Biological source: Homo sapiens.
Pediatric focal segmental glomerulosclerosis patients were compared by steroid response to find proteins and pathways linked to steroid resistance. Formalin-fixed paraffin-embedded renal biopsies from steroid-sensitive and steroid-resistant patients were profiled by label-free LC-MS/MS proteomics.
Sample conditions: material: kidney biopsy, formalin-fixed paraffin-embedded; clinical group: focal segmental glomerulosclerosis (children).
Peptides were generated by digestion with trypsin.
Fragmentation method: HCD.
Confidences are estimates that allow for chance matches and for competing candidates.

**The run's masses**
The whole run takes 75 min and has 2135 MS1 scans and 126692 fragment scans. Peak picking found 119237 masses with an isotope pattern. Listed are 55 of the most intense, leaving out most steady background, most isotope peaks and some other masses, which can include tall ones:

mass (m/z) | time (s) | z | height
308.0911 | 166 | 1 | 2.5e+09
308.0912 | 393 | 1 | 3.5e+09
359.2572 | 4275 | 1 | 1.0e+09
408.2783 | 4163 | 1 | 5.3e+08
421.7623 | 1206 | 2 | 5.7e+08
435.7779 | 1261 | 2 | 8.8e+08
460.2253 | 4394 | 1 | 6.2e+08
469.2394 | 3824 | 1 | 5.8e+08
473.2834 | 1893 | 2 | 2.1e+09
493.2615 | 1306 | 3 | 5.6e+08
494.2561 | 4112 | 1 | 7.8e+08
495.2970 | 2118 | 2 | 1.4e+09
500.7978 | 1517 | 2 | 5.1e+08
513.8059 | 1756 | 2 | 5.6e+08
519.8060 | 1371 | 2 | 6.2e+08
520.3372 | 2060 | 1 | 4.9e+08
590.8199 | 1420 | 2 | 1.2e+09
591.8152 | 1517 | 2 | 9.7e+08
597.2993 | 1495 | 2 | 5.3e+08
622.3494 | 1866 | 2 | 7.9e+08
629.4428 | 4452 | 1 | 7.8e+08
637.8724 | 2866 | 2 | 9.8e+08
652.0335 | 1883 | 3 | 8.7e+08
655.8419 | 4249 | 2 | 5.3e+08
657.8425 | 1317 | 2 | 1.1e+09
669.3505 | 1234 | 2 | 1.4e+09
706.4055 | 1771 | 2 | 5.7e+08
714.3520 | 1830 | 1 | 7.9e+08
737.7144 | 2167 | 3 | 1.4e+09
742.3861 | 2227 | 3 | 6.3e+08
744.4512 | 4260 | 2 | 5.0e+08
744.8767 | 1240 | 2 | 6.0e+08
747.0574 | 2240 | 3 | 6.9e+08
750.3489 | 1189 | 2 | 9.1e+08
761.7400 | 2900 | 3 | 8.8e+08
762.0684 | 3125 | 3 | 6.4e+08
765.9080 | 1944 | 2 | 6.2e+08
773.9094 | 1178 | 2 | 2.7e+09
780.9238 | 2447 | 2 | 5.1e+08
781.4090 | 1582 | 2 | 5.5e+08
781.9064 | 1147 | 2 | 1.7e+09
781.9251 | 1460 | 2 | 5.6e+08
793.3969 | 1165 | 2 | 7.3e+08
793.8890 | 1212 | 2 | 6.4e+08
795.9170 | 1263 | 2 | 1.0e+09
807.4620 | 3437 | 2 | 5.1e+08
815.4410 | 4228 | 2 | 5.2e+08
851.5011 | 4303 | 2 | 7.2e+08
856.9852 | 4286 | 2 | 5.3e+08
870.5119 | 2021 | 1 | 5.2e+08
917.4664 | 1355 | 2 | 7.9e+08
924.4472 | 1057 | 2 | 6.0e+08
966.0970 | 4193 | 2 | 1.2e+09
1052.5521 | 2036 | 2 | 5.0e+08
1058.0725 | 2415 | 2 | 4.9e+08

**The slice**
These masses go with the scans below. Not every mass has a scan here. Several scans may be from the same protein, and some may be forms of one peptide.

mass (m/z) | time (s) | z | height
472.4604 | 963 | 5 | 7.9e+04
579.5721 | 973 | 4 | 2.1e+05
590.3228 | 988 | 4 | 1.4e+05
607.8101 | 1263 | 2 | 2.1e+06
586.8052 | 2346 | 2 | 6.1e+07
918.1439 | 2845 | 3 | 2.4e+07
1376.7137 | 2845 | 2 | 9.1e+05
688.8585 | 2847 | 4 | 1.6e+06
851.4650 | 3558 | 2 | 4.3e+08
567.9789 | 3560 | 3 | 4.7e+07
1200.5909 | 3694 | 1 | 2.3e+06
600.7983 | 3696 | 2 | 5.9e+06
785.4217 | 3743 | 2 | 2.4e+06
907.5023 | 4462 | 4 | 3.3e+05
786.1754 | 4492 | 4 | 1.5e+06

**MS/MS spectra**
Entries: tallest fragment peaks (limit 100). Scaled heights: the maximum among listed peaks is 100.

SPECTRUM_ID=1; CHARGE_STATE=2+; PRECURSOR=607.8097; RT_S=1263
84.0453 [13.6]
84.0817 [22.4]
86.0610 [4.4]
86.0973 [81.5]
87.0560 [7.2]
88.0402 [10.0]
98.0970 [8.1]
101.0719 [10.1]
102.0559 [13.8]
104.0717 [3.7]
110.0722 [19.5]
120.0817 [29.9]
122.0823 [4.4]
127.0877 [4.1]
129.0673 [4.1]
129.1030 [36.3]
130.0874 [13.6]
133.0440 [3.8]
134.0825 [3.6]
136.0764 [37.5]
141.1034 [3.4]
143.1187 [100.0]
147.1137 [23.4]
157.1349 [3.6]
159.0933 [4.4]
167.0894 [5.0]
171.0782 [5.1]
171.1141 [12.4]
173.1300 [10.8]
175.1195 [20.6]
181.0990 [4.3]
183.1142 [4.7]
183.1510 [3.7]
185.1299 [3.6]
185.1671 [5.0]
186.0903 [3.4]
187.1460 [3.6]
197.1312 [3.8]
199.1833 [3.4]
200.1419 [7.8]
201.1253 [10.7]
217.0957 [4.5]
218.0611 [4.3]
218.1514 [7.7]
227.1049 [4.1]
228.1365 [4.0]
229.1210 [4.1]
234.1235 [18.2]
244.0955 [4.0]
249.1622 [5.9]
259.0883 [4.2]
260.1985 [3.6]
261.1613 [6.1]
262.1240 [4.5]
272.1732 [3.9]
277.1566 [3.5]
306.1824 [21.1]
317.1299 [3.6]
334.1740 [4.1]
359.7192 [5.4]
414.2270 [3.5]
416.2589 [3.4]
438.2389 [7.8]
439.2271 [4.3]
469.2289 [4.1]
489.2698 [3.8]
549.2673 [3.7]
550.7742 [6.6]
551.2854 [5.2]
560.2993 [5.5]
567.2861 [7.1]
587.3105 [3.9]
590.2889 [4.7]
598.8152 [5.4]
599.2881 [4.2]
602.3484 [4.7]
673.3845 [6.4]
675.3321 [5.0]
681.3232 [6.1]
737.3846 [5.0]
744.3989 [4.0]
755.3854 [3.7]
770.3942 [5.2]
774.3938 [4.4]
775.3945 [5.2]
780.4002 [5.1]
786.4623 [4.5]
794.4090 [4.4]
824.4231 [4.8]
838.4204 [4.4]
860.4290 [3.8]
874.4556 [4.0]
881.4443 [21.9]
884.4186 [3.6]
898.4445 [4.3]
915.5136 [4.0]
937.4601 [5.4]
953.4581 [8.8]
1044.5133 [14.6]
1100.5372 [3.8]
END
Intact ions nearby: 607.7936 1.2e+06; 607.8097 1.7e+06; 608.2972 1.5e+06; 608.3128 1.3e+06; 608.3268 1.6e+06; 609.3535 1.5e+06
Annotation: {"y1": 147.1137, "y2": 218.1514, "y4": 438.2389, "y5": 567.2861, "y6": 681.3232, "y7": 794.4090, "y8": 881.4443, "y9": 1044.5133, "b1": 171.1141, "b2": 334.1740, "y1-H2O": 129.1030, "y1-NH3": 130.0874, "y2-H2O": 200.1419, "y2-NH3": 201.1253, "y5-H2O": 549.2673, "a1": 143.1187, "a2": 306.1824, "internal-LN": 228.1365, "internal-NE": 244.0955, "Imm-E-H2O": 84.0453, "Imm-K-NH3": 84.0817, "Imm-L/I": 86.0973, "Imm-N": 87.0560, "Imm-E": 102.0559, "Imm-Y": 136.0764}
Leading candidate: [Carbamidomethyl]-IYSLNEGYAK (confidence 90%)

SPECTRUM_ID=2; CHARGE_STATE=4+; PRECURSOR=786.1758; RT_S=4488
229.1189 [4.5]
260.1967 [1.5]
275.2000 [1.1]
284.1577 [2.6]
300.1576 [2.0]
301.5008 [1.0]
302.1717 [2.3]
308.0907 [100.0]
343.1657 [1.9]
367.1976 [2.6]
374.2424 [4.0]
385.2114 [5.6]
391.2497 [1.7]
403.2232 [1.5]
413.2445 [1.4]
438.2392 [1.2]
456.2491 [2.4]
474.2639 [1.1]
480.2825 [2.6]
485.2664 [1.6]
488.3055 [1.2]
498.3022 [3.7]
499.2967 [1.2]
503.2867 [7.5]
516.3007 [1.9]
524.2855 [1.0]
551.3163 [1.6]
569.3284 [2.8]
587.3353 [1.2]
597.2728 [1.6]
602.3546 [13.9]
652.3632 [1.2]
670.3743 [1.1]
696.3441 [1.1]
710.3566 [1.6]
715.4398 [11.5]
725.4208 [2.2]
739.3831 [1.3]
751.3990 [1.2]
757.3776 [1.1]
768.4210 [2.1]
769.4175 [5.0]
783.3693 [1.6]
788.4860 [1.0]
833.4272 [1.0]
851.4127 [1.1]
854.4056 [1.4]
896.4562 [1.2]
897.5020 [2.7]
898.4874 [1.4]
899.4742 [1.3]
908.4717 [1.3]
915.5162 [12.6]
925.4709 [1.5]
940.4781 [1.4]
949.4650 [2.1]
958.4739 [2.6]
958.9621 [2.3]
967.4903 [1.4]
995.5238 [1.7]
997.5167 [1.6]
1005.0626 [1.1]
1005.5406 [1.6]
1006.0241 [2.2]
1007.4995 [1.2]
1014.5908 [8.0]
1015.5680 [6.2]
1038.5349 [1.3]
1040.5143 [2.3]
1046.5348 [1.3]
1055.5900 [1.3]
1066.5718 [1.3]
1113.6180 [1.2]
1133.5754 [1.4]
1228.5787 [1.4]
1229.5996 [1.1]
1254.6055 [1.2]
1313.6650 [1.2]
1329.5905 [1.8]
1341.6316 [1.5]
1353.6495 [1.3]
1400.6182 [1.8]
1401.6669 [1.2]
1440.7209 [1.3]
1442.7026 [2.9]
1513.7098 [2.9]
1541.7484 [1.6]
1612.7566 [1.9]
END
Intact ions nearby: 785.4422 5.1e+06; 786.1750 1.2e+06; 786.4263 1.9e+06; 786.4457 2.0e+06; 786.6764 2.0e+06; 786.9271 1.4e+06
Annotation: {"y2": 260.1967, "y3": 374.2424, "y4": 503.2867, "y5": 602.3546, "y6": 715.4398, "y8": 915.5162, "y9": 1014.5908, "y18++": 1005.0626, "y18+++": 670.3743, "y25++": 1313.6650, "b3": 302.1717, "b4": 403.2232, "b5": 516.3007, "b6": 587.3353, "b12": 1133.5754, "b19++": 958.4739, "y4-H2O": 485.2664, "y8-H2O": 897.5020, "y8-NH3": 898.4874, "b3-H2O": 284.1577, "b4-H2O": 385.2114, "b5-H2O": 498.3022, "b6-H2O": 569.3284, "b19-H2O++": 949.4650, "b20-H2O++": 1006.0241, "internal-VEA": 300.1576, "internal-VEN": 343.1657, "internal-VEAI": 413.2445, "internal-IVEN": 456.2491}
Leading candidate: TLSTIATSTDAASVVH[Carbamidomethyl]STDLVVEAIVENLK (confidence 35%)

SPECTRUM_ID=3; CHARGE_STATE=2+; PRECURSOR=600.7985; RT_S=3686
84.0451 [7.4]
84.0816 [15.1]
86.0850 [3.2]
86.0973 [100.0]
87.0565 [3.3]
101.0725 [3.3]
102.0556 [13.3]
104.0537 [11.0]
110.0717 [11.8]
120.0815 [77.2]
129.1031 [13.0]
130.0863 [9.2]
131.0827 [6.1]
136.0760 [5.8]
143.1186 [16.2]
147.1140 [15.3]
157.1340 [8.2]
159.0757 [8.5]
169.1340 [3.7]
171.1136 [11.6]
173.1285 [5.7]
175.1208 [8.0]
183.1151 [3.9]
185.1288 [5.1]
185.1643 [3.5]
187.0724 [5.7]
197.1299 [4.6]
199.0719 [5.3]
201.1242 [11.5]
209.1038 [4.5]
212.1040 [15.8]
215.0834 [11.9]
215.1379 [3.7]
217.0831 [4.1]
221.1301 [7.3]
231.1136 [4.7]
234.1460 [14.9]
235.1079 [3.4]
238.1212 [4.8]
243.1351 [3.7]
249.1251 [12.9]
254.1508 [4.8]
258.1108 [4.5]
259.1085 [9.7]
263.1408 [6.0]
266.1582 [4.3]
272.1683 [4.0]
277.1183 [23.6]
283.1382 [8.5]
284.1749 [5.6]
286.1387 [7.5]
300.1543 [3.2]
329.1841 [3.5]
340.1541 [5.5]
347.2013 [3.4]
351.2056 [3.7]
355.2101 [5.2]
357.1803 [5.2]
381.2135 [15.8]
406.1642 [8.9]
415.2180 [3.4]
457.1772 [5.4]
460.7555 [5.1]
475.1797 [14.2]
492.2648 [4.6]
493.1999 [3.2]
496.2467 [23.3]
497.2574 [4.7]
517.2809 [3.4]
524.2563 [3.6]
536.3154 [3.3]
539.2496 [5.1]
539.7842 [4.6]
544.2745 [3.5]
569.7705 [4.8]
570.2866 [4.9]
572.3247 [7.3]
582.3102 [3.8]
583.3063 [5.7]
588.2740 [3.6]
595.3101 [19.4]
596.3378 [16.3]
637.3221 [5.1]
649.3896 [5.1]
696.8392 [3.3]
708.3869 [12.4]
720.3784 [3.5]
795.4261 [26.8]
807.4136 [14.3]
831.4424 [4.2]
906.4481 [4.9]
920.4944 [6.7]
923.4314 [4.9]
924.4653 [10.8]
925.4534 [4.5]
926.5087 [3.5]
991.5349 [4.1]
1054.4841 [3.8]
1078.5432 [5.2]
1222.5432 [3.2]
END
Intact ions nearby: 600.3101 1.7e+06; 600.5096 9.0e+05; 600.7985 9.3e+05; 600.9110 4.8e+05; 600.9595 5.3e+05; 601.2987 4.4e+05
Annotation: {"y1": 147.1140, "y2": 234.1460, "y3": 381.2135, "y4": 496.2467, "y5": 595.3101, "y6": 708.3869, "y7": 795.4261, "y8": 924.4653, "b2": 277.1183, "b3": 406.1642, "b4": 493.1999, "b9": 1054.4841, "y1-H2O": 129.1031, "y1-NH3": 130.0863, "y8-H2O": 906.4481, "b2-H2O": 259.1085, "b4-H2O": 475.1797, "b5-H2O": 588.2740, "a1": 102.0556, "a2": 249.1251, "internal-SL-CO": 173.1285, "internal-SL-H2O": 183.1151, "internal-ES-H2O": 199.0719, "internal-SL": 201.1242, "internal-ES": 217.0831, "internal-FS": 235.1079, "internal-SLVD": 415.2180, "Imm-E-H2O": 84.0451, "Imm-K-NH3": 84.0816, "Imm-L/I": 86.0973, "Imm-F": 120.0815}
Leading candidate: [Formyl]-TFESLVDFSK (confidence 85%)

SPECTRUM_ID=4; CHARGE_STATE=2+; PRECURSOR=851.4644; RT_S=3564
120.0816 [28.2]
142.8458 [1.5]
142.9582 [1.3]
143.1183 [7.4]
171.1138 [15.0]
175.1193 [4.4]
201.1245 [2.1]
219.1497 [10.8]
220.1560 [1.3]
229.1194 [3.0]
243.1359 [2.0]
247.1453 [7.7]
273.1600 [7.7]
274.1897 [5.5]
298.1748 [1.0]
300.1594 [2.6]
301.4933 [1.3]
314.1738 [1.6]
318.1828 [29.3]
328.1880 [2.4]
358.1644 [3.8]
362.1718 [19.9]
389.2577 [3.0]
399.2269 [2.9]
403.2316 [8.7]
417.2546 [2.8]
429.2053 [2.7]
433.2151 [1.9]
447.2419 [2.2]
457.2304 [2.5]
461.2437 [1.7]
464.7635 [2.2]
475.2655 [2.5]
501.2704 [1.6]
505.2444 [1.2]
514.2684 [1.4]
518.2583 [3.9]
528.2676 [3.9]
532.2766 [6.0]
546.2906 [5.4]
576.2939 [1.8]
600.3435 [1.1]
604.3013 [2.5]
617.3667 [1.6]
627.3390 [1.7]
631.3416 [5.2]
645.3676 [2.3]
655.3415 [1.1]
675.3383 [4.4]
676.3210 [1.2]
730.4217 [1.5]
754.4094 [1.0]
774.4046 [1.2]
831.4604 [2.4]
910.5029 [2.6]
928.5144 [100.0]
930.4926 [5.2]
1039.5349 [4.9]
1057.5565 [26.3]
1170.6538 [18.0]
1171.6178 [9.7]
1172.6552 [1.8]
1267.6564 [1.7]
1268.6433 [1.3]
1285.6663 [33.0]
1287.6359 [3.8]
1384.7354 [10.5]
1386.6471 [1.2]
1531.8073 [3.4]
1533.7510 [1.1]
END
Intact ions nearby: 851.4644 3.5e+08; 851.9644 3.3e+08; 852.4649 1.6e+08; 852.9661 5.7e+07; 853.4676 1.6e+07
Annotation: {"y1": 175.1193, "y2": 274.1897, "y3": 403.2316, "y4": 518.2583, "y5": 631.3416, "y6": 730.4217, "y7": 831.4604, "y8": 928.5144, "y8++": 464.7635, "y9": 1057.5565, "y10": 1170.6538, "y11": 1285.6663, "y12": 1384.7354, "y13": 1531.8073, "b2": 171.1138, "b3": 318.1828, "b4": 417.2546, "b5": 532.2766, "b6": 645.3676, "b7": 774.4046, "y8-H2O": 910.5029, "y9-H2O": 1039.5349, "y11-H2O": 1267.6564, "y11-NH3": 1268.6433, "b5-H2O": 514.2684, "a2": 143.1183, "a4": 389.2577, "a6": 617.3667, "internal-TV": 201.1245, "internal-VF-CO": 219.1497, "internal-DL": 229.1194, "internal-LE": 243.1359, "internal-VF": 247.1453, "internal-PTV": 298.1748, "internal-VDL": 328.1880, "internal-DLE": 358.1644, "internal-FVD": 362.1718, "internal-VDLE": 457.2304, "internal-VFVD": 461.2437, "Imm-F": 120.0816}
Leading candidate: AVFVDLEPTVIDEVR (confidence 99%)

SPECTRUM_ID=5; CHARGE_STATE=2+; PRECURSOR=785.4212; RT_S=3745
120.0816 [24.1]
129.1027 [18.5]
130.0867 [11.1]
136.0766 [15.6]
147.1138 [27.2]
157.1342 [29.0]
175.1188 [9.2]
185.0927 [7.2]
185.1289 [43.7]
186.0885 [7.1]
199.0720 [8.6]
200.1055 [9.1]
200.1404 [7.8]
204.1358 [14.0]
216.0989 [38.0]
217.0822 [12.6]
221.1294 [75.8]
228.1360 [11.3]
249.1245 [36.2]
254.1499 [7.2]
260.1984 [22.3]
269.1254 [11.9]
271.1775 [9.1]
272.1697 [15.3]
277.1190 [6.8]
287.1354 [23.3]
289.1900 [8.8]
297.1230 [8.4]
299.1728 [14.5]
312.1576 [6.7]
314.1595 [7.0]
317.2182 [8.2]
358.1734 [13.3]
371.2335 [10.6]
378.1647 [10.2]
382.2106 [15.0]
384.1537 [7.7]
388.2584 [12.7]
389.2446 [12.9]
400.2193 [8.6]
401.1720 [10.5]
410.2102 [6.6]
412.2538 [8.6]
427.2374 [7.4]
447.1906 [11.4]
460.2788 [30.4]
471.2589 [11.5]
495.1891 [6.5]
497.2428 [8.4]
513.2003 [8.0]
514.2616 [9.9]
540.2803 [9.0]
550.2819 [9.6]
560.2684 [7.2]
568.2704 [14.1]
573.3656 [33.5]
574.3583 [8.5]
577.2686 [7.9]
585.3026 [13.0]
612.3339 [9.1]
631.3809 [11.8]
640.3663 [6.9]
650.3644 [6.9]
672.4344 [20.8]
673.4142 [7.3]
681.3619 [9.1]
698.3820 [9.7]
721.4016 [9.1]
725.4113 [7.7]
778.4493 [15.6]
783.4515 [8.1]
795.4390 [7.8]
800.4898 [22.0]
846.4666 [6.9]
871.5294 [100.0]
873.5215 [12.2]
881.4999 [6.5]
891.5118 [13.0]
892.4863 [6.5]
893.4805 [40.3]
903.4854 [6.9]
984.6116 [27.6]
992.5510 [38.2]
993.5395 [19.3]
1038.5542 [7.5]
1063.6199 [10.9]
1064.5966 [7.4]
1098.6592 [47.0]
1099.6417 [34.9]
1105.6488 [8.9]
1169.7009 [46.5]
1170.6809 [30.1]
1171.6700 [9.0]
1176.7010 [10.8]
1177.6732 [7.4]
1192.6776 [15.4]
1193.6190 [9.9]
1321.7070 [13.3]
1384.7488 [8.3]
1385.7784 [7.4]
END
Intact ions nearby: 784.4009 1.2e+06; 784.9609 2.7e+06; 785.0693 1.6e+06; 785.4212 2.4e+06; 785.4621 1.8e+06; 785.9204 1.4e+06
Annotation: {"y1": 147.1138, "y2": 204.1358, "y3": 317.2182, "y4": 388.2584, "y6": 631.3809, "y7": 778.4493, "y8": 893.4805, "y9": 992.5510, "y11": 1192.6776, "y12": 1321.7070, "b2": 249.1245, "b3": 378.1647, "y1-H2O": 129.1027, "y1-NH3": 130.0867, "y4-NH3": 371.2335, "b4-H2O": 447.1906, "b5-H2O": 560.2684, "a2": 221.1294, "Imm-F": 120.0816}
Leading candidate: TFESLVDFSK[Formyl]ALGK (confidence 90%)

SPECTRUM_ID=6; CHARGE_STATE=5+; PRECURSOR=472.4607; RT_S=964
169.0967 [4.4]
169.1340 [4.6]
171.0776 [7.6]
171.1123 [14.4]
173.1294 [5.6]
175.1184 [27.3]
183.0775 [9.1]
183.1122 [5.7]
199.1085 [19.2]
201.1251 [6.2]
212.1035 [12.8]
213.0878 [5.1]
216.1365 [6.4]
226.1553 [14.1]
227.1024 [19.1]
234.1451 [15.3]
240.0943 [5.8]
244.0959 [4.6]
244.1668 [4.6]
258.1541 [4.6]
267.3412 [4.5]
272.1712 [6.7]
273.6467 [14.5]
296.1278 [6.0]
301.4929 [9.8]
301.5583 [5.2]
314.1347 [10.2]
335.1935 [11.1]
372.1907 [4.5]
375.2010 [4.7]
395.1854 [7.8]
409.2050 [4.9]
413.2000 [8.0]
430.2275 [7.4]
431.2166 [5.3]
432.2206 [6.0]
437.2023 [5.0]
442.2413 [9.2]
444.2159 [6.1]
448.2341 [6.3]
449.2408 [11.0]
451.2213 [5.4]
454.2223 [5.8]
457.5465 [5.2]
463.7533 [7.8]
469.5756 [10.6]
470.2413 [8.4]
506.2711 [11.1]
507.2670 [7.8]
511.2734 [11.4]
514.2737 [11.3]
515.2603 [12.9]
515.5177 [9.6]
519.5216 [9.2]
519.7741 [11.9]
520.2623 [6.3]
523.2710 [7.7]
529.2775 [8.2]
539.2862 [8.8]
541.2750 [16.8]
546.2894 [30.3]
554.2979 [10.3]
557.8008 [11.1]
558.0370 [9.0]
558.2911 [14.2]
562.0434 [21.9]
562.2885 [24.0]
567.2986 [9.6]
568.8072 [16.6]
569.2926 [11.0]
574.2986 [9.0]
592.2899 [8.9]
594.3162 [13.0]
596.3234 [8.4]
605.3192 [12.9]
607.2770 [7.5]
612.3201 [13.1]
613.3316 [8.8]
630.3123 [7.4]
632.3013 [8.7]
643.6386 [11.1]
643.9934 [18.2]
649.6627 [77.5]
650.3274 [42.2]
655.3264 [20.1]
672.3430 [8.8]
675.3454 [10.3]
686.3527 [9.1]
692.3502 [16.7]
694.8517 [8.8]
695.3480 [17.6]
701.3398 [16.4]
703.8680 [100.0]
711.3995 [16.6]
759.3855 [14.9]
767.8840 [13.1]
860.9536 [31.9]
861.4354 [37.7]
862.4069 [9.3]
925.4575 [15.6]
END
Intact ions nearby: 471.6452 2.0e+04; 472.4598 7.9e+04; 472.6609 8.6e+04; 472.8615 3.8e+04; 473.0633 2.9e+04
Annotation: {"y2": 234.1451, "y3": 335.1935, "y4": 449.2408, "y5": 546.2894, "y5++": 273.6467, "y10++": 558.2911, "y11++": 655.3264, "y12++": 703.8680, "y12+++": 469.5756, "y13++": 767.8840, "y15++": 860.9536, "y15+++": 574.2986, "y16++": 925.4575, "y17+++": 649.6627, "y18+++": 692.3502, "b2": 171.1123, "y2-H2O": 216.1365, "y4-H2O": 431.2166, "y7-H2O++": 372.1907, "y12-H2O++": 694.8517, "y12-NH3++": 695.3480, "y13-NH3++": 759.3855, "b11-H2O++": 613.3316, "internal-PES": 314.1347, "internal-PESV": 413.2000}
Leading candidate: LGIKPESVQPH[Carbamidomethyl]RPTTNPNTSK (confidence 85%)

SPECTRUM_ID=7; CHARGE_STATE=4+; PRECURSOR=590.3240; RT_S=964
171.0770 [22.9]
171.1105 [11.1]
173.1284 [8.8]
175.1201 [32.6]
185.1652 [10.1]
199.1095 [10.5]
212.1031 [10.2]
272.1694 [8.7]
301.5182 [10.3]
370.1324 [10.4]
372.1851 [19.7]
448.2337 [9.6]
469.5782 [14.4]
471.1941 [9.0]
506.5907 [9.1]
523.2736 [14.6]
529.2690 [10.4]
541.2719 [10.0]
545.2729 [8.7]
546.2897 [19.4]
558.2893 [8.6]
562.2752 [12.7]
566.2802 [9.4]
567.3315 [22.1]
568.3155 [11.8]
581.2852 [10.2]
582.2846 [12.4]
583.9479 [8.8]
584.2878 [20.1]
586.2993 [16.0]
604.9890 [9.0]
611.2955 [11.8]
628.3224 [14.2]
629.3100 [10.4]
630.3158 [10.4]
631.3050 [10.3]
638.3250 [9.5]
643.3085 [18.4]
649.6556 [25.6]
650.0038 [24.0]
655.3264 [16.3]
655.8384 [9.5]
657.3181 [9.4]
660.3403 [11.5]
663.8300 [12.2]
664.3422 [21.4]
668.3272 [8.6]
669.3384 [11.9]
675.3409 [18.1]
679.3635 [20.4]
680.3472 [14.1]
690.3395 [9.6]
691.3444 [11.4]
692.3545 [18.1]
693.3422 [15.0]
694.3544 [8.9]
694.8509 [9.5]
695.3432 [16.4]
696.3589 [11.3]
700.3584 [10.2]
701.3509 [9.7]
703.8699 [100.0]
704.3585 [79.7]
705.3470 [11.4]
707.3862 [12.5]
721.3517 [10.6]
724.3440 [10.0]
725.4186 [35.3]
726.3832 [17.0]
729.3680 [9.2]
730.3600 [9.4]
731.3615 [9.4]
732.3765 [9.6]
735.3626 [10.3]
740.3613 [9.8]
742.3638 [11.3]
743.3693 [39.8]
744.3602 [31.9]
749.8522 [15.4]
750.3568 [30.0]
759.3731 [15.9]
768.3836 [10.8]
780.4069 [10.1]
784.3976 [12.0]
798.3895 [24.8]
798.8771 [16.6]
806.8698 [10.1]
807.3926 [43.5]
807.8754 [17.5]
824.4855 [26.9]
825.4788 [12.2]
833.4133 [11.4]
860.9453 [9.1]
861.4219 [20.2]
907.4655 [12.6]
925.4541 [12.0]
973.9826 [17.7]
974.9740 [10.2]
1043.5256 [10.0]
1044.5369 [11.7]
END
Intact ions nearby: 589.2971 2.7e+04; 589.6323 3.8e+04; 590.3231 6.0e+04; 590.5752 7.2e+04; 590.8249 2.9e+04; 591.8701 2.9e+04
The same neutral mass as scan 6, in a different charge state and at about the same time. Shared peaks include that scan's y10++, y11++, y12++, y12+++, y15++, y16++, y17+++ and y18+++.
Annotation: {"y5": 546.2897, "y6": 660.3403, "y10++": 558.2893, "y11++": 655.3264, "y12++": 703.8699, "y12+++": 469.5782, "y14+++": 545.2729, "y15++": 860.9453, "y16++": 925.4541, "y17++": 973.9826, "y17+++": 649.6556, "y18+++": 692.3545, "b2": 171.1105, "b7": 725.4186, "b8": 824.4855, "b16+++": 604.9890, "y5-NH3": 529.2690, "y6-NH3": 643.3085, "y7-H2O": 743.3693, "y7-NH3": 744.3602, "y7-H2O++": 372.1851, "y12-H2O++": 694.8509, "y12-NH3++": 695.3432, "y13-NH3++": 759.3731}
Leading candidate: LGIKPESVQPH[Carbamidomethyl]RPTTNPNTSK (confidence 85%)

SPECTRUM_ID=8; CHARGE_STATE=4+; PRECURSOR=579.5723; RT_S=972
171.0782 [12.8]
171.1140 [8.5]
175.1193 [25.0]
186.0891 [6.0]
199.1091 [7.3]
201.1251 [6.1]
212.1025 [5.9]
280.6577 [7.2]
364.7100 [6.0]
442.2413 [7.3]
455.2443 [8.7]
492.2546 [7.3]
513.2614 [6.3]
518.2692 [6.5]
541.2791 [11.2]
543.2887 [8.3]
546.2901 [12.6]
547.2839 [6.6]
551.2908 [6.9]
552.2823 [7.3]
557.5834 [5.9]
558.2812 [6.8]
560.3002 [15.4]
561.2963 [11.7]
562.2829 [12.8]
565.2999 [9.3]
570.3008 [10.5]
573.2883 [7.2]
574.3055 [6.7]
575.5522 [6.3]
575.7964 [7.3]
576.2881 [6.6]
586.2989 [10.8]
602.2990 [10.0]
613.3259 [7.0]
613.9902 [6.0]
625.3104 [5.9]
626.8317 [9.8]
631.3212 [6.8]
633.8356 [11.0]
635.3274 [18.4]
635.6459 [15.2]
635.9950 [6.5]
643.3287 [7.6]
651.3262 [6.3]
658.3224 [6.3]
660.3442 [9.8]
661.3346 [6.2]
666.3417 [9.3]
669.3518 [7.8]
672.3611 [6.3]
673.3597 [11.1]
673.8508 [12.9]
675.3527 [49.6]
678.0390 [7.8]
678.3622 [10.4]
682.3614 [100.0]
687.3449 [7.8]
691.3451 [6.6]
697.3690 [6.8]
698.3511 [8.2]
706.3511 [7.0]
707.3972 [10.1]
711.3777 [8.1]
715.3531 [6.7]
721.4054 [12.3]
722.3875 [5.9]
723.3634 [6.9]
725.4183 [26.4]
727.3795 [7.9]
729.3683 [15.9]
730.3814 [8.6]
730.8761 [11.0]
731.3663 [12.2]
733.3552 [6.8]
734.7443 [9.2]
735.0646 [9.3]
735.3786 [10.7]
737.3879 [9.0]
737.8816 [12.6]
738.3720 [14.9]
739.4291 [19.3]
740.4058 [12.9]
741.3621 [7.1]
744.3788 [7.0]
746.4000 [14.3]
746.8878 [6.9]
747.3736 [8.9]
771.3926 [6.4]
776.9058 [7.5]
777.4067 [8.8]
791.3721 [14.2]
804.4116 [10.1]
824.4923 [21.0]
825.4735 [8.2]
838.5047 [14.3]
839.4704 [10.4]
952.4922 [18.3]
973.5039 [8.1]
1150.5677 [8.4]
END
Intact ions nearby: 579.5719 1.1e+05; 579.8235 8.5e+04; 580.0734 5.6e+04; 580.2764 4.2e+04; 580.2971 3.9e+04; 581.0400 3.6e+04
Annotation: {"y5++": 280.6577, "y9": 973.5039, "y10++": 565.2999, "y11++": 633.8356, "y12++": 682.3614, "y12+++": 455.2443, "y17++": 952.4922, "y17+++": 635.3274, "b2": 171.1140, "b7": 725.4183, "b8": 824.4923, "y12-H2O++": 673.3597, "y12-NH3++": 673.8508, "y13-H2O++": 737.3879, "y13-NH3++": 737.8816}
Leading candidate: LGIKPESVQPHRPTTNPNTSK[Methyl] (confidence 30%); else LGIKPESVQPHR[Methyl]PTTNPNTSK (confidence 5%)
Too few site-determining ions to place the modification firmly.

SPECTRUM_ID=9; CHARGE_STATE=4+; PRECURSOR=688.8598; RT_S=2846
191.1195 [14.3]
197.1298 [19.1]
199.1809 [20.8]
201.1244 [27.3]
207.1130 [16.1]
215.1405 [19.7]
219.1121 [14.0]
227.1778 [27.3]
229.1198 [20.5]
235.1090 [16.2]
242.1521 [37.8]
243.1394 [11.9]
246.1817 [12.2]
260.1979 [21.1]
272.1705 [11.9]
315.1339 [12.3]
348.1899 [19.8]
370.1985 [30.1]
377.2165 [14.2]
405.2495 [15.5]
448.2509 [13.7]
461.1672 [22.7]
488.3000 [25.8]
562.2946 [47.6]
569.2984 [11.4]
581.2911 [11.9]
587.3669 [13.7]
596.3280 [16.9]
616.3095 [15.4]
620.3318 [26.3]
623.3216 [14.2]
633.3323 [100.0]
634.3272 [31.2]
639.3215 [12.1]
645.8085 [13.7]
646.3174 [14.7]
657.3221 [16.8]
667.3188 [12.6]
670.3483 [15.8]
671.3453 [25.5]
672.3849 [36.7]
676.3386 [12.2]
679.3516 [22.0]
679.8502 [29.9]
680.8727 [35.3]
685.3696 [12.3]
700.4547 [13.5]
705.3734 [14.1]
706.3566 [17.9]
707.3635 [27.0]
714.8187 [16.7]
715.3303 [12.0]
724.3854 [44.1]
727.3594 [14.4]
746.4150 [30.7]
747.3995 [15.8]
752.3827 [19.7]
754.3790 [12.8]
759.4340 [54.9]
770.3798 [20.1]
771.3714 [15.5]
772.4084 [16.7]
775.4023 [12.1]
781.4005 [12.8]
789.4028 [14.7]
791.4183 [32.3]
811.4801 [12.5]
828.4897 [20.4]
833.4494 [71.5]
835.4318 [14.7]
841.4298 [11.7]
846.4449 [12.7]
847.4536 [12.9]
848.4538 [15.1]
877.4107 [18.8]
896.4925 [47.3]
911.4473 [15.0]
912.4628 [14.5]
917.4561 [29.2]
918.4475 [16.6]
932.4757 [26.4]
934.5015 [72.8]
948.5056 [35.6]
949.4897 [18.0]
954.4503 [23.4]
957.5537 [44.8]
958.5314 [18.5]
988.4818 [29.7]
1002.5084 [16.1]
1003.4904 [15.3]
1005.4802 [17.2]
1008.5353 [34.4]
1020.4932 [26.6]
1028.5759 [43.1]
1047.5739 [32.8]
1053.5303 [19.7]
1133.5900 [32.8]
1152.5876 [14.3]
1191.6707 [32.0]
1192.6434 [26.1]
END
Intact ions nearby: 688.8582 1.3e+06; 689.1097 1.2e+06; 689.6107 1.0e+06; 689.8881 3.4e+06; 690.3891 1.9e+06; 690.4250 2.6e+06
Annotation: {"y3": 377.2165, "y4": 448.2509, "y5": 562.2946, "y6": 633.3323, "y7": 746.4150, "y8": 833.4494, "y9": 934.5015, "y10": 1047.5739, "y24++++": 634.3272, "b2": 219.1121, "b7": 770.3798, "b8": 917.4561, "b9": 988.4818, "b12++": 645.8085, "y6-NH3": 616.3095, "b7-H2O": 752.3827, "a2": 191.1195}
Leading candidate: FAAEHTIFASNTSSLQITSIANATTR (confidence 99%)

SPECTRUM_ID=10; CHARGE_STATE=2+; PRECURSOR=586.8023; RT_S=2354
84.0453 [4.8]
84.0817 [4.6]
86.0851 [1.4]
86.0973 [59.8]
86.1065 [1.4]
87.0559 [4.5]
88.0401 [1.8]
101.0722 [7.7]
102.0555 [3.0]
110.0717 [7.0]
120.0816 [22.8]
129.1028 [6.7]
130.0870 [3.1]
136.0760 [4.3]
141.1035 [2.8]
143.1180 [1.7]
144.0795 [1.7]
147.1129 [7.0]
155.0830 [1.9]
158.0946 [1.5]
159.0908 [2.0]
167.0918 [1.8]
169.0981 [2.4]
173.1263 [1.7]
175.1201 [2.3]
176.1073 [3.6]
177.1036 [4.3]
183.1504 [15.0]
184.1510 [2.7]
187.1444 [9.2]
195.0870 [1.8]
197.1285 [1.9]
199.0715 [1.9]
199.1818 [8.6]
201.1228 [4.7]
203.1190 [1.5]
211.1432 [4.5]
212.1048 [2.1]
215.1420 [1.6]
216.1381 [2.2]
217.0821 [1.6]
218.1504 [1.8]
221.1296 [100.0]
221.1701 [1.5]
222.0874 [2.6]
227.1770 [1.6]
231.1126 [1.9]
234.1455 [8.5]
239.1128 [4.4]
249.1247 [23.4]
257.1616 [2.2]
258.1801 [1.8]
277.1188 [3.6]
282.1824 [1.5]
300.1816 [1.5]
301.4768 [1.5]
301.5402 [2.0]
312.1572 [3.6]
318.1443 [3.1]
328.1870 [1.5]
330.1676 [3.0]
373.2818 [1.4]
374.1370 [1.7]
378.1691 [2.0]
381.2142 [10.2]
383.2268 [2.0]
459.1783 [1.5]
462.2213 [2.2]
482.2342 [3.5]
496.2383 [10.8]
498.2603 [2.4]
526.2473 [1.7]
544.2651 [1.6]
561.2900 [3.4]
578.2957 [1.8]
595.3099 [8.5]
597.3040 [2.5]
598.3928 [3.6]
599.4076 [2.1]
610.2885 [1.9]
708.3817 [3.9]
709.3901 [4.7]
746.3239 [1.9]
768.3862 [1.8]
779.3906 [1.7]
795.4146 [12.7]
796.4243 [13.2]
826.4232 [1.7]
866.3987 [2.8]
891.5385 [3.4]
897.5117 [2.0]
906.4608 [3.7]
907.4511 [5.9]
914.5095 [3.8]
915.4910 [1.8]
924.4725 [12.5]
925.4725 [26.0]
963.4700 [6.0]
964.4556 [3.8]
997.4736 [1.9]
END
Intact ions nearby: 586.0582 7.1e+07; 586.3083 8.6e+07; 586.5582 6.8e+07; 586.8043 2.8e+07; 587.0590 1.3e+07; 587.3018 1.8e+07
Compared with scan 3, the neutral mass is about 27.99 Da lighter. Shared peaks include scan 3's y1, y2, y3, y4, y5, y6, y7 and y8. Moved by the same mass: scan 3's b2 to 249.1247, b3 to 378.1691.
Annotation: {"y1": 147.1129, "y2": 234.1455, "y3": 381.2142, "y4": 496.2383, "y5": 595.3099, "y6": 708.3817, "y7": 795.4146, "y8": 924.4725, "b2": 249.1247, "b3": 378.1691, "y1-H2O": 129.1028, "y1-NH3": 130.0870, "y2-H2O": 216.1381, "y8-H2O": 906.4608, "y8-NH3": 907.4511, "b2-H2O": 231.1126, "a2": 221.1296, "internal-ES-H2O": 199.0715, "internal-SL": 201.1228, "internal-ES": 217.0821, "internal-FE": 277.1188, "internal-ESL-H2O": 312.1572, "internal-LVD": 328.1870, "internal-ESL": 330.1676, "Imm-E-H2O": 84.0453, "Imm-K-NH3": 84.0817, "Imm-L/I": 86.0973, "Imm-D": 88.0401, "Imm-E": 102.0555, "Imm-F": 120.0816}
Leading candidate: TFESLVDFSK (confidence 99%)

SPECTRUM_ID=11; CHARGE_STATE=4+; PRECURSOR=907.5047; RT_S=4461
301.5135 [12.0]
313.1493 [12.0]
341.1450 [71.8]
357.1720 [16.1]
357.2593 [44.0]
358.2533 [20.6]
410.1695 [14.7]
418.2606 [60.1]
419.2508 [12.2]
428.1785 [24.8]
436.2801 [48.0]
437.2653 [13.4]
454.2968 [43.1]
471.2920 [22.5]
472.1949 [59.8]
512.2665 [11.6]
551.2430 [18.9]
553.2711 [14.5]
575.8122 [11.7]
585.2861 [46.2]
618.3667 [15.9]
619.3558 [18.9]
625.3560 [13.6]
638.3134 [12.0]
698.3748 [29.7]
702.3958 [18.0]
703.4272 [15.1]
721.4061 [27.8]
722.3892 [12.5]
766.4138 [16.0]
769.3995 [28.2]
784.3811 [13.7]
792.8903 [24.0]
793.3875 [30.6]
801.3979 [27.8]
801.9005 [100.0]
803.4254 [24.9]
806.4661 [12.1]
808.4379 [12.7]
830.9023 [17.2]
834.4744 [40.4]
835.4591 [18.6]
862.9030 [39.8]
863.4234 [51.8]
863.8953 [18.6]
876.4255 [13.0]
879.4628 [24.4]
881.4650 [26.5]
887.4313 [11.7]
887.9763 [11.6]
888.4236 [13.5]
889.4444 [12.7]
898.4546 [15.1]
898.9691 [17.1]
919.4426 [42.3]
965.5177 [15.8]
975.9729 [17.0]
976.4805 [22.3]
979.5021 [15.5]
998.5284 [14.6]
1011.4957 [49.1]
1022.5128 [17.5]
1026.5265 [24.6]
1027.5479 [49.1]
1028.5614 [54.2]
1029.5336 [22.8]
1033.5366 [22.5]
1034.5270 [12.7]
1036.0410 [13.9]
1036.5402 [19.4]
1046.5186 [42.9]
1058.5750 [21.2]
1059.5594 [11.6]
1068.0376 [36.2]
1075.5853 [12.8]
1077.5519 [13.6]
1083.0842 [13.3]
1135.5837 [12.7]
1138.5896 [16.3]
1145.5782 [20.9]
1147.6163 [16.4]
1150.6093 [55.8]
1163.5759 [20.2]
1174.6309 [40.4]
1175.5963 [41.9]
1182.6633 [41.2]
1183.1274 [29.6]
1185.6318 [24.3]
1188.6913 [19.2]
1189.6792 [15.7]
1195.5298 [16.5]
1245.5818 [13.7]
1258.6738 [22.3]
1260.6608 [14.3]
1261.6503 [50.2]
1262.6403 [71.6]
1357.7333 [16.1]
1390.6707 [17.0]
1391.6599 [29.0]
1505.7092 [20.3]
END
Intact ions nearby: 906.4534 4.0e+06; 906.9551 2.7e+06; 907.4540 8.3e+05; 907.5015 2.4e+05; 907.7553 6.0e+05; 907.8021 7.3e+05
Annotation: {"y6": 702.3958, "y9": 1046.5186, "y10": 1145.5782, "y11": 1258.6738, "y12": 1357.7333, "y20++": 1033.5366, "y21++": 1083.0842, "y21+++": 722.3892, "b8": 721.4061, "b9": 834.4744, "b10": 965.5177, "b13": 1150.6093, "b13++": 575.8122, "b20++": 887.9763, "b25++": 1135.5837, "y22-NH3++": 1138.5896, "b12-H2O": 1075.5853, "b18-NH3++": 808.4379, "b20-NH3++": 879.4628, "b23-H2O++": 1026.5265, "b24-NH3++": 1077.5519}
Leading candidate: HVTVIGGGLMGAGIAQVAAATGHTVVLVDQTE[Methyl]DILAK (confidence 20%); else HVTVIGGGLMGAGIAQVAAATGHTVVLVDQTED[Methyl]ILAK (confidence 15%)
Too few site-determining ions to place the modification firmly.

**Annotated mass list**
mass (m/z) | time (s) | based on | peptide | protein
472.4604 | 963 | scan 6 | LGIKPESVQPH[Carbamidomethyl]RPTTNPNTSK | CSRP2
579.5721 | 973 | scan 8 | LGIKPESVQPHRPTTNPNTSK[Methyl] (only a guess) | CSRP2, if the peptide is right
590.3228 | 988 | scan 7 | LGIKPESVQPH[Carbamidomethyl]RPTTNPNTSK | CSRP2
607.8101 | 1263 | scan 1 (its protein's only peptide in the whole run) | [Carbamidomethyl]-IYSLNEGYAK | FBP2 (rests on one peptide)
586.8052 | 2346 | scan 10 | TFESLVDFSK | HADH
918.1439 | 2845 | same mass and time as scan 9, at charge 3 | FAAEHTIFASNTSSLQITSIANATTR | HADH
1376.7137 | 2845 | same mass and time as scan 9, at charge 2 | FAAEHTIFASNTSSLQITSIANATTR | HADH
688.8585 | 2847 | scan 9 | FAAEHTIFASNTSSLQITSIANATTR | HADH
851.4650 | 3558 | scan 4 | AVFVDLEPTVIDEVR | TUBA1A (or a close relative)
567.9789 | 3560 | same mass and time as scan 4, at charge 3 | AVFVDLEPTVIDEVR | TUBA1A (or a close relative)
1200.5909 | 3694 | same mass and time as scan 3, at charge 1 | [Formyl]-TFESLVDFSK | HADH
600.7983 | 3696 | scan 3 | [Formyl]-TFESLVDFSK | HADH
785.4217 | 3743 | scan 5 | TFESLVDFSK[Formyl]ALGK | HADH
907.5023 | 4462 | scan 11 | HVTVIGGGLMGAGIAQVAAATGHTVVLVDQTE[Methyl]DILAK (only a guess) | HADH, if the peptide is right
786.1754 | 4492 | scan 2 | TLSTIATSTDAASVVH[Carbamidomethyl]STDLVVEAIVENLK (only a guess) | HADH, if the peptide is right

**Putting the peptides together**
- Scans 3, 5, 9 and 10: 3 peptides of Hydroxyacyl-coenzyme A dehydrogenase, mitochondrial (HADH, Q16836). These scans cover residues 137-162 and 193-206 of its 314 residues. Scans 2 and 11 may belong here too.